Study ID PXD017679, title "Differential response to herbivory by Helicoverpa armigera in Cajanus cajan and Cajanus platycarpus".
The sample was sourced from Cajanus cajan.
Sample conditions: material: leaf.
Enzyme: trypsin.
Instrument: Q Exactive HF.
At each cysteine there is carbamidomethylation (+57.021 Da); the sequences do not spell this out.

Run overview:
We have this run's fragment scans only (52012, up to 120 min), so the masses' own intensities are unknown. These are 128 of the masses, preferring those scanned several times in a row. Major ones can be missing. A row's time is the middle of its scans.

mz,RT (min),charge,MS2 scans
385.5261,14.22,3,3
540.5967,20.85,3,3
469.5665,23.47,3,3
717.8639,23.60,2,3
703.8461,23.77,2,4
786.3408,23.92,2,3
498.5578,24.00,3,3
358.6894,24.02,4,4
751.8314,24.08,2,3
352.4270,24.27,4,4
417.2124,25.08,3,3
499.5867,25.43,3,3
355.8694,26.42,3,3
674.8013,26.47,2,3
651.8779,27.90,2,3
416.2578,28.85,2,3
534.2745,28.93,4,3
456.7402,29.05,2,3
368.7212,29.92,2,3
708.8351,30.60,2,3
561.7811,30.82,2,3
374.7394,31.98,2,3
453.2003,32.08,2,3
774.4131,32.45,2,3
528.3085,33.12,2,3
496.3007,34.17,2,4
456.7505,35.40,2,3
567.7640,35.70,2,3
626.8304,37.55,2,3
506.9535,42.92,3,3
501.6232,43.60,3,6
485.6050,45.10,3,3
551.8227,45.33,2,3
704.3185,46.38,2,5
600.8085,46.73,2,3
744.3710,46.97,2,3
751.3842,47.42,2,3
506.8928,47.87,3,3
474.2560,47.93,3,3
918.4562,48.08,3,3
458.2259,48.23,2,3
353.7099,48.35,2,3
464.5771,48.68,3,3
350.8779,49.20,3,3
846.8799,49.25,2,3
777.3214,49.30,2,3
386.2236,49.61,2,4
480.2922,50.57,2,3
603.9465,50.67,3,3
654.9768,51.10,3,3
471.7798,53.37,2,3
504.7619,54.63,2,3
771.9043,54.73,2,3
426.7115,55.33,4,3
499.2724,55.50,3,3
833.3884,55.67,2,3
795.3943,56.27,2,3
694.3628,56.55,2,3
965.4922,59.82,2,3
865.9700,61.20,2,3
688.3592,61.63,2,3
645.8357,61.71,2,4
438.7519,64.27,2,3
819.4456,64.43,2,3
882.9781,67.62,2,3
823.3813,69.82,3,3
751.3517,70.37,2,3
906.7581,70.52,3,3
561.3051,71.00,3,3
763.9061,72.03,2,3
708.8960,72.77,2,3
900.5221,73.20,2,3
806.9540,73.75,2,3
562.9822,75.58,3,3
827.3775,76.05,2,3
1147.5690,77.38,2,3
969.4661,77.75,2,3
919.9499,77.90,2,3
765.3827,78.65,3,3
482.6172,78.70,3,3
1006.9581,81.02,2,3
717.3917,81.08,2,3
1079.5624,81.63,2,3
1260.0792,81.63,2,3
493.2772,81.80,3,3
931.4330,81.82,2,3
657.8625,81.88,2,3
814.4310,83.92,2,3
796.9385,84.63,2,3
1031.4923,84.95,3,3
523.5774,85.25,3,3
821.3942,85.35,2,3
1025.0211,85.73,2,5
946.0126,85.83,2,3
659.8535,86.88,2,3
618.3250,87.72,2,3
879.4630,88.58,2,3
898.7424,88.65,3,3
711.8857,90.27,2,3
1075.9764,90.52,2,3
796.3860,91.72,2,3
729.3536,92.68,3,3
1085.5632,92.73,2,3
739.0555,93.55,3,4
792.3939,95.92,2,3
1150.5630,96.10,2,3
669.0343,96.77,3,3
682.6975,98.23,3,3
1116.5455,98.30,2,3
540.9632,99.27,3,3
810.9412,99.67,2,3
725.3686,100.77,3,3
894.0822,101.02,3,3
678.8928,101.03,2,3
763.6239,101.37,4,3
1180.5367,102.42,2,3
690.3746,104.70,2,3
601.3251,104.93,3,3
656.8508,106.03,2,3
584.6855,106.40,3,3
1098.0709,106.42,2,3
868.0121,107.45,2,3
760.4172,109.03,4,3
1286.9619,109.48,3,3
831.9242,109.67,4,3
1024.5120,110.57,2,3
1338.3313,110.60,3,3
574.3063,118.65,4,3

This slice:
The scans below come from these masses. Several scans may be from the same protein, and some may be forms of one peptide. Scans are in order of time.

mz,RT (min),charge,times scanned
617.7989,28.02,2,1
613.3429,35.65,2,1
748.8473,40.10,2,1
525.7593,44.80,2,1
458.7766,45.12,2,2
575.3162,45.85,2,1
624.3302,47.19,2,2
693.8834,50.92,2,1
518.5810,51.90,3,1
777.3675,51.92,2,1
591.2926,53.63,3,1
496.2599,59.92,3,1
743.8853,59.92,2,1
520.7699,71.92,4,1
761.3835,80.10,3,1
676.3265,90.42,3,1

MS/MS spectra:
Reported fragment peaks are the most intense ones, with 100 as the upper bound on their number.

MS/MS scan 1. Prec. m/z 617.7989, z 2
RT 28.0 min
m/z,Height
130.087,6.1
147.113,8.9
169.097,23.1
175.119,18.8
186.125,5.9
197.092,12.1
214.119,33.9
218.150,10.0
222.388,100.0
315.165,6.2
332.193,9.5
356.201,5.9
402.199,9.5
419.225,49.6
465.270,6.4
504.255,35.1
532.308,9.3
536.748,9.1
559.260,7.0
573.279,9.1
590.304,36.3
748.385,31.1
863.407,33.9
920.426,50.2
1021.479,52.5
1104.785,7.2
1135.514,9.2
Ions assigned: y1 +K (147.113), y2 +A (218.150), y3 +N (332.193), y4 +S (419.225), y5 +L (532.308), y7 +ES (748.385), y8 +D (863.407), y9 +G (920.426), y10 +T (1021.479), y11 +N (1135.514), b2 +VN (214.119), b3 +T (315.165), y1-NH3 (130.087), y4-NH3 (402.199), y11-H2O++ (559.260), b2-NH3 (197.092), a2 (186.125)
Candidate sequences:
  VNTGDESLSNAK (almost certain, 99%)

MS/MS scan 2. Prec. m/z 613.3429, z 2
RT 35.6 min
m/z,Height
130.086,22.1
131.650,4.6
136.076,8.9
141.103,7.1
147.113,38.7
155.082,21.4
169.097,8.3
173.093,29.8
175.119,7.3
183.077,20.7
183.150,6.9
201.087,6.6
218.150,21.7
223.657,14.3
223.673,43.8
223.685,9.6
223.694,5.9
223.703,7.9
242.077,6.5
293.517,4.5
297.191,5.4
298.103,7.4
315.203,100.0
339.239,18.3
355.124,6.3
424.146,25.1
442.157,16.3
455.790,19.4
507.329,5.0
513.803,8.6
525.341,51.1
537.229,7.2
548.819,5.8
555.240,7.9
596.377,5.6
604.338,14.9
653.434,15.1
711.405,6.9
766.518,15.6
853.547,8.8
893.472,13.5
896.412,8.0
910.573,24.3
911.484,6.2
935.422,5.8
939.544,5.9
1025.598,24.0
Ions assigned: y1 +K (147.113), y2 +A (218.150), y3 +P (315.203), y5 +PL (525.341), y6 +K (653.434), y7 +L (766.518), y8 +S (853.547), y9 +G (910.573), y9++ (455.790), y10 +D (1025.598), y11++ +A (548.819), b2 +EA (201.087), b9 (911.484), y1-NH3 (130.086), y3-H2O (297.191), b2-H2O (183.077), b3-H2O (298.103), b4-H2O (355.124), b5-H2O (442.157), b6-H2O (555.240), b9-H2O (893.472), a2 (173.093), precursor-H2O++ (604.338), internal PA-CO (141.103), internal PA (169.097), internal LKP (339.239)
Candidate sequences:
  EADGSLKPLPAK (almost certain, 99%)

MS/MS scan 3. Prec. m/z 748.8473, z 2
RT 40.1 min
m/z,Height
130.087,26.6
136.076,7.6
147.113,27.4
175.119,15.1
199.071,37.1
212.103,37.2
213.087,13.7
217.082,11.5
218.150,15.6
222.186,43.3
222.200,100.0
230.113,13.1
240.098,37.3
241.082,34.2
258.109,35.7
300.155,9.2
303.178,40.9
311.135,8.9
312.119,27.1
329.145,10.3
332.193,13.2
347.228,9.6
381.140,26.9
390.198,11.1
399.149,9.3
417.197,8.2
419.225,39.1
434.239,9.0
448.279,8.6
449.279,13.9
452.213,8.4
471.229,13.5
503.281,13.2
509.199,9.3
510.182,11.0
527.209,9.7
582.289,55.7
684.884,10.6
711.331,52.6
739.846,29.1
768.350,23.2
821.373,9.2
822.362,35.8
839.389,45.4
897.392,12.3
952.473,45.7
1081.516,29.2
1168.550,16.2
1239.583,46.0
Ions assigned: y1 +K (147.113), y2 +A (218.150), y3 +N (332.193), y4 +S (419.225), y5 +Y (582.289), y6 +E (711.331), y7 +Q (839.389), y8 +L (952.473), y9 +E (1081.516), y10 +S (1168.550), y11 +A (1239.583), b2 +QE (258.109), b3 +A (329.145), y1-NH3 (130.087), y7-H2O (821.373), y7-NH3 (822.362), b2-H2O (240.098), b2-NH3 (241.082), b3-H2O (311.135), b3-NH3 (312.119), b4-NH3 (399.149), b5-H2O (527.209), b7-H2O (768.350), b8-H2O (897.392), a2 (230.113), precursor-H2O++ (739.846), internal SE-H2O (199.071), internal SE (217.082), imm(Y) (136.076)
Candidate sequences:
  QEASELQEYSNAK (almost certain, 99%)

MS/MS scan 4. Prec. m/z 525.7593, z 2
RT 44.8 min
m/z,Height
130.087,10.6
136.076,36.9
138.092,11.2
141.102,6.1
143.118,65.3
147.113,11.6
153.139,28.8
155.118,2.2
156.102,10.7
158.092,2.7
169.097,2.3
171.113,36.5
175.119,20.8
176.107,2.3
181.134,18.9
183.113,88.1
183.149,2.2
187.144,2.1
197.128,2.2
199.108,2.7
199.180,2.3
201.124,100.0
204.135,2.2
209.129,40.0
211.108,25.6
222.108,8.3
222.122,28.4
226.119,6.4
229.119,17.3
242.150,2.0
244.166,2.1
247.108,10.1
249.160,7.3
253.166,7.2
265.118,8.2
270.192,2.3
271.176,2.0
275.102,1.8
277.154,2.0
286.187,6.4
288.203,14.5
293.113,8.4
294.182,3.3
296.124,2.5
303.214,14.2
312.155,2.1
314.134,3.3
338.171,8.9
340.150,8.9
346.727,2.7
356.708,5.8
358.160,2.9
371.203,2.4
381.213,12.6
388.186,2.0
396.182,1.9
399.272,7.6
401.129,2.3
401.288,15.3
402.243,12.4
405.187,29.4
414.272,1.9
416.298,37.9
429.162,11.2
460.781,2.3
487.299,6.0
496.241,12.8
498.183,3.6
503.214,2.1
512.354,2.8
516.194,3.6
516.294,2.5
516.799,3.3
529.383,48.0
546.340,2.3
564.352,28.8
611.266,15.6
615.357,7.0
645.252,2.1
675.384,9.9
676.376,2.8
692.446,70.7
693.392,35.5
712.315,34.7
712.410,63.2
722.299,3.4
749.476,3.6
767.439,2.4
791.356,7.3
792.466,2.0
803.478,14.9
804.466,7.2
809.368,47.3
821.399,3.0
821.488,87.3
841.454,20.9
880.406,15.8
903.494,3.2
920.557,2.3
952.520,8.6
Ions assigned: y1 +K (147.113), y2 +F (294.182), y3 +S (381.213), y4 +D (496.241), y5 +D (611.266), y6 +T (712.315), y7 +P (809.368), y7++ (405.187), y8 +A (880.406), b2 +GI (171.113), b3 +A (242.150), y1-NH3 (130.087), y2-NH3 (277.154), y7-H2O (791.356), y7-H2O++ (396.182), a2 (143.118), internal PTD-H2O (296.124), internal PTD (314.134), internal PTDD (429.162), internal PTDDS (516.194)
Candidate sequences:
  GIAPTDDSFK (almost certain, 99%)

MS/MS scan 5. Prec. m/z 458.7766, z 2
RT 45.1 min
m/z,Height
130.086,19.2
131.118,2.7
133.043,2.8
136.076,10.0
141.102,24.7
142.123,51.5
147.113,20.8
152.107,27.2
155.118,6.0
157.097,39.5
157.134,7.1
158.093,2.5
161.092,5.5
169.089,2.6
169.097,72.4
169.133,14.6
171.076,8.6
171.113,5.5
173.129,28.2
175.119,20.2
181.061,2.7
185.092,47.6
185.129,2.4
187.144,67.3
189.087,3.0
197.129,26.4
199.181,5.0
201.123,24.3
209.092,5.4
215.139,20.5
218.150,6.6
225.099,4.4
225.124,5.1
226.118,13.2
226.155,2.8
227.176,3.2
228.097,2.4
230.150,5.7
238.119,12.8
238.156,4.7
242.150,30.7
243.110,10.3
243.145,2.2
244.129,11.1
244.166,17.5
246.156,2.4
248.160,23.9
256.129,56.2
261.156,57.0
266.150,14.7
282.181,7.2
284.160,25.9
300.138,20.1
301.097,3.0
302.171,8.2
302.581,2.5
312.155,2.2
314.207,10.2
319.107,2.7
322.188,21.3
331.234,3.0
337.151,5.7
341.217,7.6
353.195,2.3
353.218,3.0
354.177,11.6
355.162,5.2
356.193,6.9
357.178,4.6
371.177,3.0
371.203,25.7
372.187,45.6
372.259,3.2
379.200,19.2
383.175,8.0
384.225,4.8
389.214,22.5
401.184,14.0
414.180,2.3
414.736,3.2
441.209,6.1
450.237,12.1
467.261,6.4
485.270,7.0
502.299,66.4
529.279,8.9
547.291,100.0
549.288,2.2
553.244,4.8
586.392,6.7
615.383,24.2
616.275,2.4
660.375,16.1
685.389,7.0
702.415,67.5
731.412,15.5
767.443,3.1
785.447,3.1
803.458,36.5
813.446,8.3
Ions assigned: y1 +K (147.113), y2 +N (261.156), y3 +Q (389.214), y4 +L (502.299), y5 +I (615.383), y6 +S (702.415), y7 +T (803.458), b2 +LT (215.139), b3 +S (302.171), y1-NH3 (130.086), y2-H2O (243.145), y2-NH3 (244.129), y3-H2O (371.203), y3-NH3 (372.187), y4-NH3 (485.270), y6-NH3 (685.389), y7-H2O (785.447), b2-H2O (197.129), b3-H2O (284.160), a2 (187.144), internal SIL (314.207), internal LQN (356.193)
Candidate sequences:
  LTSILQNK (almost certain, 99%)
Likely co-fragmented peptide: SPAIPAMTK (2+, m/z 458.25): b2 (185.092), y2 (248.160), b3 (256.129), y3 (379.200), y4 (450.237), y5 (547.291), y6 (660.375), y7 (731.412)

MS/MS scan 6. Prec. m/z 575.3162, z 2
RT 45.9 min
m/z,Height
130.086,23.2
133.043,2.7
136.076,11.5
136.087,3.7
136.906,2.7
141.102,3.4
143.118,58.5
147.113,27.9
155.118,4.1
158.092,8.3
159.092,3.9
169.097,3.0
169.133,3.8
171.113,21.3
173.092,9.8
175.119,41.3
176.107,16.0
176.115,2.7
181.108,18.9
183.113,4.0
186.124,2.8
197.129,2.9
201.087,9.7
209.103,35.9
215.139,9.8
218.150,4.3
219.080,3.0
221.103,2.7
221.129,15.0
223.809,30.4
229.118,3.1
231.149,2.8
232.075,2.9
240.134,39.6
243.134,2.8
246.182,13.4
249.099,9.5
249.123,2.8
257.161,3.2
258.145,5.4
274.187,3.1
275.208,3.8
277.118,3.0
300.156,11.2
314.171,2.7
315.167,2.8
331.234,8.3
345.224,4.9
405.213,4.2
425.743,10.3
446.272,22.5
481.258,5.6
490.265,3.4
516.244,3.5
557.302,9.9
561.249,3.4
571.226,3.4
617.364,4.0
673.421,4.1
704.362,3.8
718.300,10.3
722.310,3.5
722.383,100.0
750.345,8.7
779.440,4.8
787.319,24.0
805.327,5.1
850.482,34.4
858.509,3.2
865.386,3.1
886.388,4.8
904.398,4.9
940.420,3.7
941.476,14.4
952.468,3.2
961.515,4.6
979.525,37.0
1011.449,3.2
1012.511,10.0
Ions assigned: y1 +R (175.119), y2 +V (274.187), y3 +A (345.224), y4 +T (446.272), y6 +FE (722.383), y7 +K (850.482), y7++ (425.743), y8 +E (979.525), y8++ (490.265), b2 +GI (171.113), b3 +E (300.156), b6 +KFE (704.362), y1-NH3 (158.092), y2-NH3 (257.161), y8-H2O (961.515), y8-H2O++ (481.258), a2 (143.118), internal TA (173.092), internal IE-CO (215.139), internal EK-H2O (240.134), internal IE (243.134), internal FE-CO (249.123), internal EK (258.145), internal FE (277.118), internal EKF (405.213)
Candidate sequences:
  GIEKFETAVR (almost certain, 99%)

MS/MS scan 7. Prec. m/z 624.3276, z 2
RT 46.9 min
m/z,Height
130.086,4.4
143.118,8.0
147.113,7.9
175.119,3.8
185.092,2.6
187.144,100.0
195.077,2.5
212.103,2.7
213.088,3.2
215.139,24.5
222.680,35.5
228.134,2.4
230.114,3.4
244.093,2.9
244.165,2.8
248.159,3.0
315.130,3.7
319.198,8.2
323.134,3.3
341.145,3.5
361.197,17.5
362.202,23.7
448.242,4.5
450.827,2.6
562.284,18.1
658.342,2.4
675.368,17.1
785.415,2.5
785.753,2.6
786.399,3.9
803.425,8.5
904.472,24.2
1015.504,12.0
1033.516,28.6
Ions assigned: y1 +K (147.113), y2 +T (248.159), y3 +A (319.198), y4 +E (448.242), y5 +N (562.284), y6 +L (675.368), y7 +Q (803.425), y8 +T (904.472), y9 +E (1033.516), b2 +TL (215.139), y1-NH3 (130.086), y6-NH3 (658.342), y7-H2O (785.415), y7-NH3 (786.399), y9-H2O (1015.504), a2 (187.144), internal TQ-H2O (212.103), internal LN (228.134), internal TQ (230.114), internal NE (244.093), internal NEA (315.130)
Candidate sequences:
  TLETQLNEATK (almost certain, 99%)

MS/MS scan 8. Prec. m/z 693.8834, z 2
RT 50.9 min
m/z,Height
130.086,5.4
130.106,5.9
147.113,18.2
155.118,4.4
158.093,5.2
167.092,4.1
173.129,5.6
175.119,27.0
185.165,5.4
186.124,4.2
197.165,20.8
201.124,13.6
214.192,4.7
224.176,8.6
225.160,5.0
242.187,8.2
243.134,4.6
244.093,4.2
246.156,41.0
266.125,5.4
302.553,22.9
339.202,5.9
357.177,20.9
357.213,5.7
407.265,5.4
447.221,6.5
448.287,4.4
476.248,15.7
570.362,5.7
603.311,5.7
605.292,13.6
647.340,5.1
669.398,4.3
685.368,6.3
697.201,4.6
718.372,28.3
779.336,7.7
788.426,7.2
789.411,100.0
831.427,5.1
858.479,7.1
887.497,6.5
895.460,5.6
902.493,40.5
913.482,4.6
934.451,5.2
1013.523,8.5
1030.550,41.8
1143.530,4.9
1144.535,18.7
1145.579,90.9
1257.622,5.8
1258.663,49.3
Ions assigned: y1 +R (175.119), y2 +A (246.156), y4 +TE (476.248), y5 +E (605.292), y6 +L (718.372), y7 +A (789.411), y8 +I (902.493), y9 +Q (1030.550), y10 +D (1145.579), y11 +L (1258.663), b2 +KL (242.187), b3 +D (357.213), b6 +QIA (669.398), y1-NH3 (158.093), y9-NH3 (1013.523), b2-H2O (224.176), b2-NH3 (225.160), b3-H2O (339.202), a2 (214.192), precursor-NH3++ (685.368), internal LE (243.134), internal DQ (244.093), internal LDQ (357.177)
Candidate sequences:
  KLDQIALETEAR (almost certain, 99%)

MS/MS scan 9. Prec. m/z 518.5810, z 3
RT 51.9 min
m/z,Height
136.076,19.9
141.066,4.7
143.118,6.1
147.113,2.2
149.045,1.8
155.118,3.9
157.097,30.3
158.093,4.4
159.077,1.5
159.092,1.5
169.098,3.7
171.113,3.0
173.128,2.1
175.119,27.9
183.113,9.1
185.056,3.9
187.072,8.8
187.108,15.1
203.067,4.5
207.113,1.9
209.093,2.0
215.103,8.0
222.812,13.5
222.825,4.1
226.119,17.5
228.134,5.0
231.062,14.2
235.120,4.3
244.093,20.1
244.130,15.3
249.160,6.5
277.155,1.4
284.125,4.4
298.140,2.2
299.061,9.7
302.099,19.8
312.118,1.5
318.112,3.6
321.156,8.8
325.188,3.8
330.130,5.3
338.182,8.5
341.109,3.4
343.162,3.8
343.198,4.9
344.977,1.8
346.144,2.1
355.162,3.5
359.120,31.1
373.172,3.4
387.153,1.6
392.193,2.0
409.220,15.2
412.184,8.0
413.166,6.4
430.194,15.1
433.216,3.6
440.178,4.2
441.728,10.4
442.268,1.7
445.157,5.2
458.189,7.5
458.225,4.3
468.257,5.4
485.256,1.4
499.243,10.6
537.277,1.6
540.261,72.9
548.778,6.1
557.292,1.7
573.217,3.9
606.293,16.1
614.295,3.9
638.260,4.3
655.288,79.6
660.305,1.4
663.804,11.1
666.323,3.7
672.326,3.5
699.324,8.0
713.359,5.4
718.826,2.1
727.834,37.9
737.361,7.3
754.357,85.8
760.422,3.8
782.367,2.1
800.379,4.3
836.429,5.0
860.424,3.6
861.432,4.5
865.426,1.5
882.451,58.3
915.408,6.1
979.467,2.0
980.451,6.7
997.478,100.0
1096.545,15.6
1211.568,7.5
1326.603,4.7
Ions assigned: y1 +R (175.119), y2 +Y (338.182), y3 +A (409.220), y4 +M (540.261), y5 +D (655.288), y6 +V (754.357), y7 +K (882.451), y7++ (441.728), y8 +D (997.478), y8++ (499.243), y9 +V (1096.545), y9++ (548.778), y10 +D (1211.568), y10++ (606.293), y11 +D (1326.603), y11++ (663.804), y12++ +A (699.324), y13++ +G (727.834), b2 +VG (157.097), b3 +A (228.134), b4 +D (343.162), b5 +D (458.189), b8 +VDK (800.379), y1-NH3 (158.093), y2-NH3 (321.156), y3-NH3 (392.193), y5-NH3 (638.260), y7-NH3 (865.426), y7-NH3++ (433.216), y8-H2O (979.467), y8-NH3 (980.451), y13-H2O++ (718.826), b5-H2O (440.178), b8-H2O (782.367), a5 (430.194), internal AD-CO (159.077), internal AD (187.072), internal DV-CO (187.108), internal DD-CO (203.067), internal DV (215.103), internal DD (231.062), internal GAD (244.093), internal DK (244.130), internal ADD (302.099), internal DMA (318.112), internal DDV (330.130), internal VDK (343.198), internal VDM (346.144), internal GADD (359.120), internal VDKV (442.268), internal DDVD (445.157), internal DVDK (458.225), imm(Y) (136.076)
Candidate sequences:
  VGADDVDKVDMAYR (almost certain, 99%)

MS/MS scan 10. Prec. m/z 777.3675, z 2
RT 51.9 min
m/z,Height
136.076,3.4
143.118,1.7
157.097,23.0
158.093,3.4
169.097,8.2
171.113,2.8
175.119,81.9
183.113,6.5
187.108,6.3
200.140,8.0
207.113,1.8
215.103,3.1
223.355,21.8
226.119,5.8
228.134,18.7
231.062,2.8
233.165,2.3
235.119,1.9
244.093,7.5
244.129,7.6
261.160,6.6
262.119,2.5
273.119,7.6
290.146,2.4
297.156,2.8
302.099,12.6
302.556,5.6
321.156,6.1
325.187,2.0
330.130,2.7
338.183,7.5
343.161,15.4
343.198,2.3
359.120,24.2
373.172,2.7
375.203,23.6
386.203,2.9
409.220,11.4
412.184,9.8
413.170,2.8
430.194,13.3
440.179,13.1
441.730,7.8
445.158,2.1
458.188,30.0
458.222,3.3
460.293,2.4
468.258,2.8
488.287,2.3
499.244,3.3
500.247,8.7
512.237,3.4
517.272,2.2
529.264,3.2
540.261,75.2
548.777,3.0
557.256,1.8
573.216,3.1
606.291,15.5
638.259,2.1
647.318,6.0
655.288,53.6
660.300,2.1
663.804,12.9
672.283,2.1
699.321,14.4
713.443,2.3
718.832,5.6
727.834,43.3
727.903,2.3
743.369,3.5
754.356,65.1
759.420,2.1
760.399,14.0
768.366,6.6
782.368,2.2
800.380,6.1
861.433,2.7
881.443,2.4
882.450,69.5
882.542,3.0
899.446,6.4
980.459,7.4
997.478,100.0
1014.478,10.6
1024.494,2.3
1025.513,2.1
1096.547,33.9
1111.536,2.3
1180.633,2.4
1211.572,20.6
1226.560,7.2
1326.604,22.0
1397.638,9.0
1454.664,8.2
Same neutral mass as scan 9, at another charge and at about the same time. The peaks in common include scan 9's y9, y9++, y10, y10++, y11, y11++, y12++ and y13++.
Ions assigned: y1 +R (175.119), y2 +Y (338.183), y3 +A (409.220), y4 +M (540.261), y5 +D (655.288), y6 +V (754.356), y7 +K (882.450), y7++ (441.730), y8 +D (997.478), y8++ (499.244), y9 +V (1096.547), y9++ (548.777), y10 +D (1211.572), y10++ (606.291), y11 +D (1326.604), y11++ (663.804), y12 +A (1397.638), y12++ (699.321), y13 +G (1454.664), y13++ (727.834), b2 +VG (157.097), b3 +A (228.134), b4 +D (343.161), b5 +D (458.188), b6 +V (557.256), b7 +D (672.283), b8 +K (800.380), b9 +V (899.446), b10 +D (1014.478), y1-NH3 (158.093), y2-NH3 (321.156), y5-NH3 (638.259), y8-NH3 (980.459), y13-H2O++ (718.832), b5-H2O (440.179), b8-H2O (782.368), b9-H2O (881.443), a3 (200.140), a5 (430.194), a6 (529.264), precursor-H2O++ (768.366), internal DV-CO (187.108), internal DV (215.103), internal DD (231.062), internal GAD (244.093), internal DK (244.129), internal ADD (302.099), internal DDV (330.130), internal VDK (343.198), internal GADD (359.120), internal DDVD (445.158), internal DVDK (458.222), imm(Y) (136.076)
Candidate sequences:
  VGADDVDKVDMAYR (almost certain, 99%)

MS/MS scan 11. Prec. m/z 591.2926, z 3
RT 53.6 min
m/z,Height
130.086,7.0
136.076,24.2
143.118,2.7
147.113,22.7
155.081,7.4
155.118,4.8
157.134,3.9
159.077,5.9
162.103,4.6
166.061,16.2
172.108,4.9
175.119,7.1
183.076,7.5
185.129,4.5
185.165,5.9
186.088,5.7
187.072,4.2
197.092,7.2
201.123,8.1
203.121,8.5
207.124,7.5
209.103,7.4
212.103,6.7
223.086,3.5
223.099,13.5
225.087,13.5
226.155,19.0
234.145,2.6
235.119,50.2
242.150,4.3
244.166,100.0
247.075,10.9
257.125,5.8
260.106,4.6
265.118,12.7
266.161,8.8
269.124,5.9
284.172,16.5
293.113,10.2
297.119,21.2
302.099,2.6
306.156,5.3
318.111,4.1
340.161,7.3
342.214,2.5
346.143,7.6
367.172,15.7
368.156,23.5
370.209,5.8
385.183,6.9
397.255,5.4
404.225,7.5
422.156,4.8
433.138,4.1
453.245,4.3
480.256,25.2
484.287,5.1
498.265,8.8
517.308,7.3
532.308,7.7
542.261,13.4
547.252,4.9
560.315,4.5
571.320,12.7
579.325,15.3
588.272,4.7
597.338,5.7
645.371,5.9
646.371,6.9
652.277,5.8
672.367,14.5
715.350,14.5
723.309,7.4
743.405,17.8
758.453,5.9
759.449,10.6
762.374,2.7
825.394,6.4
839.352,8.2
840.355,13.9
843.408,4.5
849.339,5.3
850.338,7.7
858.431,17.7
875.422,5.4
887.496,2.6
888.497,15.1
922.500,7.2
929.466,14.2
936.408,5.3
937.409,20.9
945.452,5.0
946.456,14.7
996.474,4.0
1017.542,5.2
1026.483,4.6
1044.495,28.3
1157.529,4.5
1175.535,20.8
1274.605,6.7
Ions assigned: y1 +K (147.113), y2 +H (284.172), y3 +L (397.255), y4 +S (484.287), y5 +S (571.320), y6 +T (672.367), y7 +A (743.405), y8 +D (858.431), y9 +A (929.466), y10 +D (1044.495), y11 +M (1175.535), y11++ (588.272), y12 +V (1274.605), b3 +QAG (257.125), b5 +GA (385.183), b6 +I (498.265), b7 +V (597.338), b9 +MD (843.408), y1-NH3 (130.086), y2-H2O (266.161), y10-H2O (1026.483), y11-H2O (1157.529), b2-NH3 (183.076), b4-NH3 (297.119), b5-H2O (367.172), b5-NH3 (368.156), b6-H2O (480.256), b7-H2O (579.325), b9-H2O (825.394), a2 (172.108), internal AGG (186.088), internal GAI (242.150), internal DAD (302.099), internal MDA (318.111), internal VMD (346.143), internal MDAD (433.138)
Candidate sequences:
  QAGGAIVMDADATSSLHK (almost certain, 99%)

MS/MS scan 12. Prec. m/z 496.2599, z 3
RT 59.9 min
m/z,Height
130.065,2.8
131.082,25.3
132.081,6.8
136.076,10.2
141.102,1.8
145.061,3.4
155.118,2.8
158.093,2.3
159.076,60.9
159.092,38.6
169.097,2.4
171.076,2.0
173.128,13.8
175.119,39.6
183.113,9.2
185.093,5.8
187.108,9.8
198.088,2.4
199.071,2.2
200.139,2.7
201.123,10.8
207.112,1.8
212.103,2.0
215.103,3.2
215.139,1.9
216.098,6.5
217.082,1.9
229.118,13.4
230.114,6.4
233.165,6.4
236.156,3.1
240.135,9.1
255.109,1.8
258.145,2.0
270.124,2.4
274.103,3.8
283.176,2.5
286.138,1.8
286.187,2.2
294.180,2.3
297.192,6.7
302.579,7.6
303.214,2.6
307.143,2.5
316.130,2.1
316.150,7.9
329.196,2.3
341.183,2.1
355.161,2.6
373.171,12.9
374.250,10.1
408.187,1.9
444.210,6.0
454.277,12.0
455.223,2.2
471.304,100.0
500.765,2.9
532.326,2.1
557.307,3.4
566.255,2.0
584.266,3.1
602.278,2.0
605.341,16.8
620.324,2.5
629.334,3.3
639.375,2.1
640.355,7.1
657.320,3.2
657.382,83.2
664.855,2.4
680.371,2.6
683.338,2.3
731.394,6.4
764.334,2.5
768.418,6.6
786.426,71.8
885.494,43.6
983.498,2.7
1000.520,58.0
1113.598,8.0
Ions assigned: y1 +R (175.119), y2 +K (303.214), y3 +A (374.250), y4 +P (471.304), y4++ (236.156), y5 +W (657.382), y5++ (329.196), y6 +E (786.426), y7 +V (885.494), y8 +D (1000.520), y8++ (500.765), y9 +L (1113.598), y9++ (557.307), y11++ +GS (629.334), y12++ +A (664.855), b2 +TG (159.076), b3 +A (230.114), b7 (602.278), y1-NH3 (158.093), y2-NH3 (286.187), y4-NH3 (454.277), y5-NH3 (640.355), y6-H2O (768.418), y8-NH3 (983.498), y11-H2O++ (620.324), b3-H2O (212.103), b7-H2O (584.266), b8-H2O (683.338), a2 (131.082), internal PA-CO (141.102), internal GS (145.061), internal PA (169.097), internal SL-CO (173.128), internal SL-H2O (183.113), internal DV-CO (187.108), internal AGS-H2O (198.088), internal AK (200.139), internal SL (201.123), internal DV (215.103), internal AGS (216.098), internal LD (229.118), internal GSL-H2O (240.135), internal GSL (258.145), internal PAK (297.192), internal EW (316.130), internal SLD (316.150), internal GSLD (373.171), imm(W) (159.092)
Candidate sequences:
  TGAGSLDVEWPAKR (almost certain, 99%)

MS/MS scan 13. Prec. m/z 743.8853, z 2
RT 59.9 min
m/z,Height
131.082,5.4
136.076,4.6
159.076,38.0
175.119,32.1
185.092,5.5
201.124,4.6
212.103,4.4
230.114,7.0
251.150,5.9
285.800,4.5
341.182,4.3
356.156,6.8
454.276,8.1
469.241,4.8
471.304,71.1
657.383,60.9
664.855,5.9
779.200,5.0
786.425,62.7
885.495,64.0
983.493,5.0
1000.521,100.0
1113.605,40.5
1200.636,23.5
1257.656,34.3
The same neutral mass as scan 12, in a different charge state and at about the same time. Shared peaks include scan 12's y1, y4, y5, y6, y7, y8, y9 and y12++.
Ions assigned: y1 +R (175.119), y4 +PAK (471.304), y5 +W (657.383), y6 +E (786.425), y7 +V (885.495), y8 +D (1000.521), y9 +L (1113.605), y10 +S (1200.636), y11 +G (1257.656), y12++ +A (664.855), b2 +TG (159.076), b3 +A (230.114), y4-NH3 (454.276), y8-NH3 (983.493), b3-H2O (212.103), b5-H2O (356.156), b6-H2O (469.241), a2 (131.082), internal SL (201.124)
Candidate sequences:
  TGAGSLDVEWPAKR (almost certain, 99%)

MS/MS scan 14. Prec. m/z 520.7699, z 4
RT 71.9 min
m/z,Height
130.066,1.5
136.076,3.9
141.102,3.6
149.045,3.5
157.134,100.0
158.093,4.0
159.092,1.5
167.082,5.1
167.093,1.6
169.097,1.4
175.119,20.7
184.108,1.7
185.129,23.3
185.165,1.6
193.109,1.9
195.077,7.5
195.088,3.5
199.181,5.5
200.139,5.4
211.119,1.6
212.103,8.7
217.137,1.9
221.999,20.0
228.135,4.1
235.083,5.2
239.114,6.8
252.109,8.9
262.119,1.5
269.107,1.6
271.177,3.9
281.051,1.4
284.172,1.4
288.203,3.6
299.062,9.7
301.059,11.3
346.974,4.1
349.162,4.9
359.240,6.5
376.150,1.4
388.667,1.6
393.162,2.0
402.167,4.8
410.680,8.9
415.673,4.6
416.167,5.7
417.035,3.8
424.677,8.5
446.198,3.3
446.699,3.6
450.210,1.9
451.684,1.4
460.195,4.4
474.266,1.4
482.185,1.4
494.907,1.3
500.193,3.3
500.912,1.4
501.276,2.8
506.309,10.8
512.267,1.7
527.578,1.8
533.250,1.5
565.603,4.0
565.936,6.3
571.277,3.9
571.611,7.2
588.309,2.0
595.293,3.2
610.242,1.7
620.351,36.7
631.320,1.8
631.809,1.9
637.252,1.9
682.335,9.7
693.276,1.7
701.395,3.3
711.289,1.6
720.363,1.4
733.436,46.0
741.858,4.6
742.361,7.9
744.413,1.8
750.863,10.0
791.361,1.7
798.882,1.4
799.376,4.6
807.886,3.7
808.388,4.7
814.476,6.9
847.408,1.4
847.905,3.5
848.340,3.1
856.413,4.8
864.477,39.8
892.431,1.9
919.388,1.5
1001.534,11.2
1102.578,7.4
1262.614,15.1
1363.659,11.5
Ions assigned: y1 +R (175.119), y2 +L (288.203), y3 +A (359.240), y4 +F (506.309), y5 +N (620.351), y6 +L (733.436), y7 +M (864.477), y8 +H (1001.534), y8++ (501.276), y9 +T (1102.578), y10 +C (1262.614), y10++ (631.809), y11 +T (1363.659), y11++ (682.335), y12++ +H (750.863), y12+++ (500.912), y13++ +N (807.886), y14++ +P (856.413), y14+++ (571.277), b2 +AI (185.129), y1-NH3 (158.093), y2-NH3 (271.177), y12-H2O++ (741.858), y13-H2O++ (798.882), y13-NH3++ (799.376), y14-H2O++ (847.408), y14-NH3++ (847.905), a2 (157.134), internal AP-CO (141.102), internal AP (169.097), internal PN-CO (184.108), internal LN-CO (200.139), internal HT-CO (211.119), internal PN (212.103), internal LN (228.135), internal HT (239.114), internal NH (252.109), internal NF (262.119), internal HM (269.107), internal PNH (349.162), internal PNHT (450.210), internal HTCT (500.193), internal PNHTC (610.242), internal PNHTCT (711.289), y14+++ isotope (571.611), y12-H2O++ isotope (742.361), y13++ isotope (808.388)
Candidate sequences:
  AIIAPNHTCTHMLNFALR (almost certain, 99%)

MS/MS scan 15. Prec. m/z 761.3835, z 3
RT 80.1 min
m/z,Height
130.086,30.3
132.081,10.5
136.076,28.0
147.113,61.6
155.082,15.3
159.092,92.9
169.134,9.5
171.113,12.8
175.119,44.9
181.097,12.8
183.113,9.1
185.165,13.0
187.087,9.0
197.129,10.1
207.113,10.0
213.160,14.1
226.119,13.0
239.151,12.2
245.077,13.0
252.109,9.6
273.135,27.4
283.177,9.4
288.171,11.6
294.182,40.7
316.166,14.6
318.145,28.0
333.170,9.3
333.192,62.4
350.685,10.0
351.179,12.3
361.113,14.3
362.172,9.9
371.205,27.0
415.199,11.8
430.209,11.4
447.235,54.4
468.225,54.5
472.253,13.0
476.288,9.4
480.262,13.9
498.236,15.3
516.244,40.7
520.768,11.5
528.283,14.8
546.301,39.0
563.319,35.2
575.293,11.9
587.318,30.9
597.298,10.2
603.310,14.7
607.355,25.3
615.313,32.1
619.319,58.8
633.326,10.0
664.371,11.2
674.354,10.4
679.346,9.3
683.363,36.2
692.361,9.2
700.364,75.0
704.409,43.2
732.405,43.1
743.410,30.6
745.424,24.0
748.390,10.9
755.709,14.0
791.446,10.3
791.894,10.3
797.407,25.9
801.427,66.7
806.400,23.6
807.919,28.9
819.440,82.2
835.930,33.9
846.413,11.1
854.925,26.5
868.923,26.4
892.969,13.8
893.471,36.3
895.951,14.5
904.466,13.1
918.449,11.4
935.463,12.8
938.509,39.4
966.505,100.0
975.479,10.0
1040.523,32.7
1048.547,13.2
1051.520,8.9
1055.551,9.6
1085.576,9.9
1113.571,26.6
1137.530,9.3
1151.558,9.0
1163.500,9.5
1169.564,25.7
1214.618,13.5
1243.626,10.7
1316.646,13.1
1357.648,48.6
Ions assigned: y1 +K (147.113), y2 +W (333.192), y3 +N (447.235), y4 +V (546.301), y5 +H (683.363), y6 +N (797.407), y8 +DK (1040.523), y8++ (520.768), y9 +E (1169.564), y10 +F (1316.646), b3 +VRD (371.205), b4 +T (472.253), b5 +F (619.319), b6 +I (732.405), b7 +S (819.440), b8 +F (966.505), b9 +F (1113.571), b11 +ED (1357.648), b14++ +KNH (868.923), b15++ +V (918.449), b16++ +N (975.479), y1-NH3 (130.086), y2-NH3 (316.166), y3-NH3 (430.209), y9-H2O (1151.558), b2-NH3 (239.151), b7-H2O (801.427), a6 (704.409), a7 (791.446), a8 (938.509), a9 (1085.576), precursor-NH3+++ (755.709), internal ED (245.077), internal NH (252.109), internal NHV (351.179), imm(W) (159.092)
Candidate sequences:
  VRDTFISFFEDKNHVNWK (almost certain, 99%)

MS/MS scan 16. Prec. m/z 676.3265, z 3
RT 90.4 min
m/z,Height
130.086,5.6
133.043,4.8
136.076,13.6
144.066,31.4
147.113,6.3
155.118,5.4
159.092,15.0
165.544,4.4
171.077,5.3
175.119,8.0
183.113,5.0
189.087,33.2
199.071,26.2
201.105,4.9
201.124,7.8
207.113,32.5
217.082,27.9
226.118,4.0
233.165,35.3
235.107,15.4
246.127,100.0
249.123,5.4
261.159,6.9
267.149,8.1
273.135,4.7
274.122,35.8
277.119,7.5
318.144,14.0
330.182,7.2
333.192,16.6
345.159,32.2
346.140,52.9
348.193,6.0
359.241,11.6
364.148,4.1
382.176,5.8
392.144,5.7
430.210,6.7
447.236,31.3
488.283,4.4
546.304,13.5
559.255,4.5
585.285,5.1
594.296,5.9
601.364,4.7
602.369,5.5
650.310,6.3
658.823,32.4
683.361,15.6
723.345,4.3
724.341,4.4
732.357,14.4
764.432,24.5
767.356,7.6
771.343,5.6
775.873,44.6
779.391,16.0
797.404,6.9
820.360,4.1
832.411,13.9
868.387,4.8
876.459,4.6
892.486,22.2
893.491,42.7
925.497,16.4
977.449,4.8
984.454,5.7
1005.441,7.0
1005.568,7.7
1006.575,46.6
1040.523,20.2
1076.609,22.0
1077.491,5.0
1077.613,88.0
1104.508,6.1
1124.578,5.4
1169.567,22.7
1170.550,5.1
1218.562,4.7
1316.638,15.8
Relative to scan 15, the neutral mass is about 255.17 Da lighter. Shared peaks include that scan's y2, y3, y4, y5, y6, y8, y9 and y10. Moved by the same mass: that scan's b4 to 217.082 (b2 here), b5 to 364.148 (b3 here).
Ions assigned: y1 +K (147.113), y2 +W (333.192), y3 +N (447.236), y4 +V (546.304), y5 +H (683.361), y6 +N (797.404), y7 +K (925.497), y8 +D (1040.523), y9 +E (1169.567), y9++ (585.285), y10 +F (1316.638), y10++ (658.823), y11++ +F (732.357), y12++ +S (775.873), y13++ +I (832.411), b2 +DT (217.082), b3 +F (364.148), y1-NH3 (130.086), y3-NH3 (430.210), y10-NH3++ (650.310), y11-H2O++ (723.345), y12-NH3++ (767.356), b2-H2O (199.071), b3-H2O (346.140), a2 (189.087), internal FIS-H2O (330.182), internal FIS (348.193), internal SFF (382.176), internal FED (392.144), imm(W) (159.092)
Candidate sequences:
  DTFISFFEDKNHVNWK (almost certain, 99%)

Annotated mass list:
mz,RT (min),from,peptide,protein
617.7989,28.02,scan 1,VNTGDESLSNAK,Kinesin-like protein (A0A151RIM4)
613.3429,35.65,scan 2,EADGSLKPLPAK,Alanine--tRNA ligase (A0A151TMU2)
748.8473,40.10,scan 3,QEASELQEYSNAK,Kinesin-like protein (A0A151RIM4)
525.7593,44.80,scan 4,GIAPTDDSFK,Alanine--tRNA ligase (A0A151TMU2)
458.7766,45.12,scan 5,LTSILQNK,Alanine--tRNA ligase (A0A151TMU2)
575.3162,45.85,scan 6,GIEKFETAVR,Alanine--tRNA ligase (A0A151TMU2)
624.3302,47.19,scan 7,TLETQLNEATK,Kinesin-like protein (A0A151RIM4)
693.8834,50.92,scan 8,KLDQIALETEAR,Kinesin-like protein (A0A151RIM4)
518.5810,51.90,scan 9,VGADDVDKVDMAYR,Alanine--tRNA ligase (A0A151TMU2)
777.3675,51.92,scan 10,VGADDVDKVDMAYR,Alanine--tRNA ligase (A0A151TMU2)
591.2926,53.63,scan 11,QAGGAIVMDADATSSLHK,Alanine--tRNA ligase (A0A151TMU2)
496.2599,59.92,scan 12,TGAGSLDVEWPAKR,Alanine--tRNA ligase (A0A151TMU2)
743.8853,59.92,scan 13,TGAGSLDVEWPAKR,Alanine--tRNA ligase (A0A151TMU2)
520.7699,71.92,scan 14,AIIAPNHTCTHMLNFALR,Alanine--tRNA ligase (A0A151TMU2)
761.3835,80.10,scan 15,VRDTFISFFEDKNHVNWK,Alanine--tRNA ligase (A0A151TMU2)
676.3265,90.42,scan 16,DTFISFFEDKNHVNWK,Alanine--tRNA ligase (A0A151TMU2)

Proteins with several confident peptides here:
- Scans 1, 3, 7 and 8: 4 peptides of Kinesin-like protein (KK1_036144, A0A151RIM4). These scans cover residues 84-96, 113-124, 174-185 and 653-663 of its 736 residues.
- Scans 2, 4, 5, 6, 9, 10, 11, 12, 13, 14, 15 and 16: 10 peptides of Alanine--tRNA ligase (KK1_022008, A0A151TMU2). These scans cover residues 48-79, 291-302, 313-320, 391-404, 497-506, 585-602, 604-613 and 710-727 of its 1072 residues.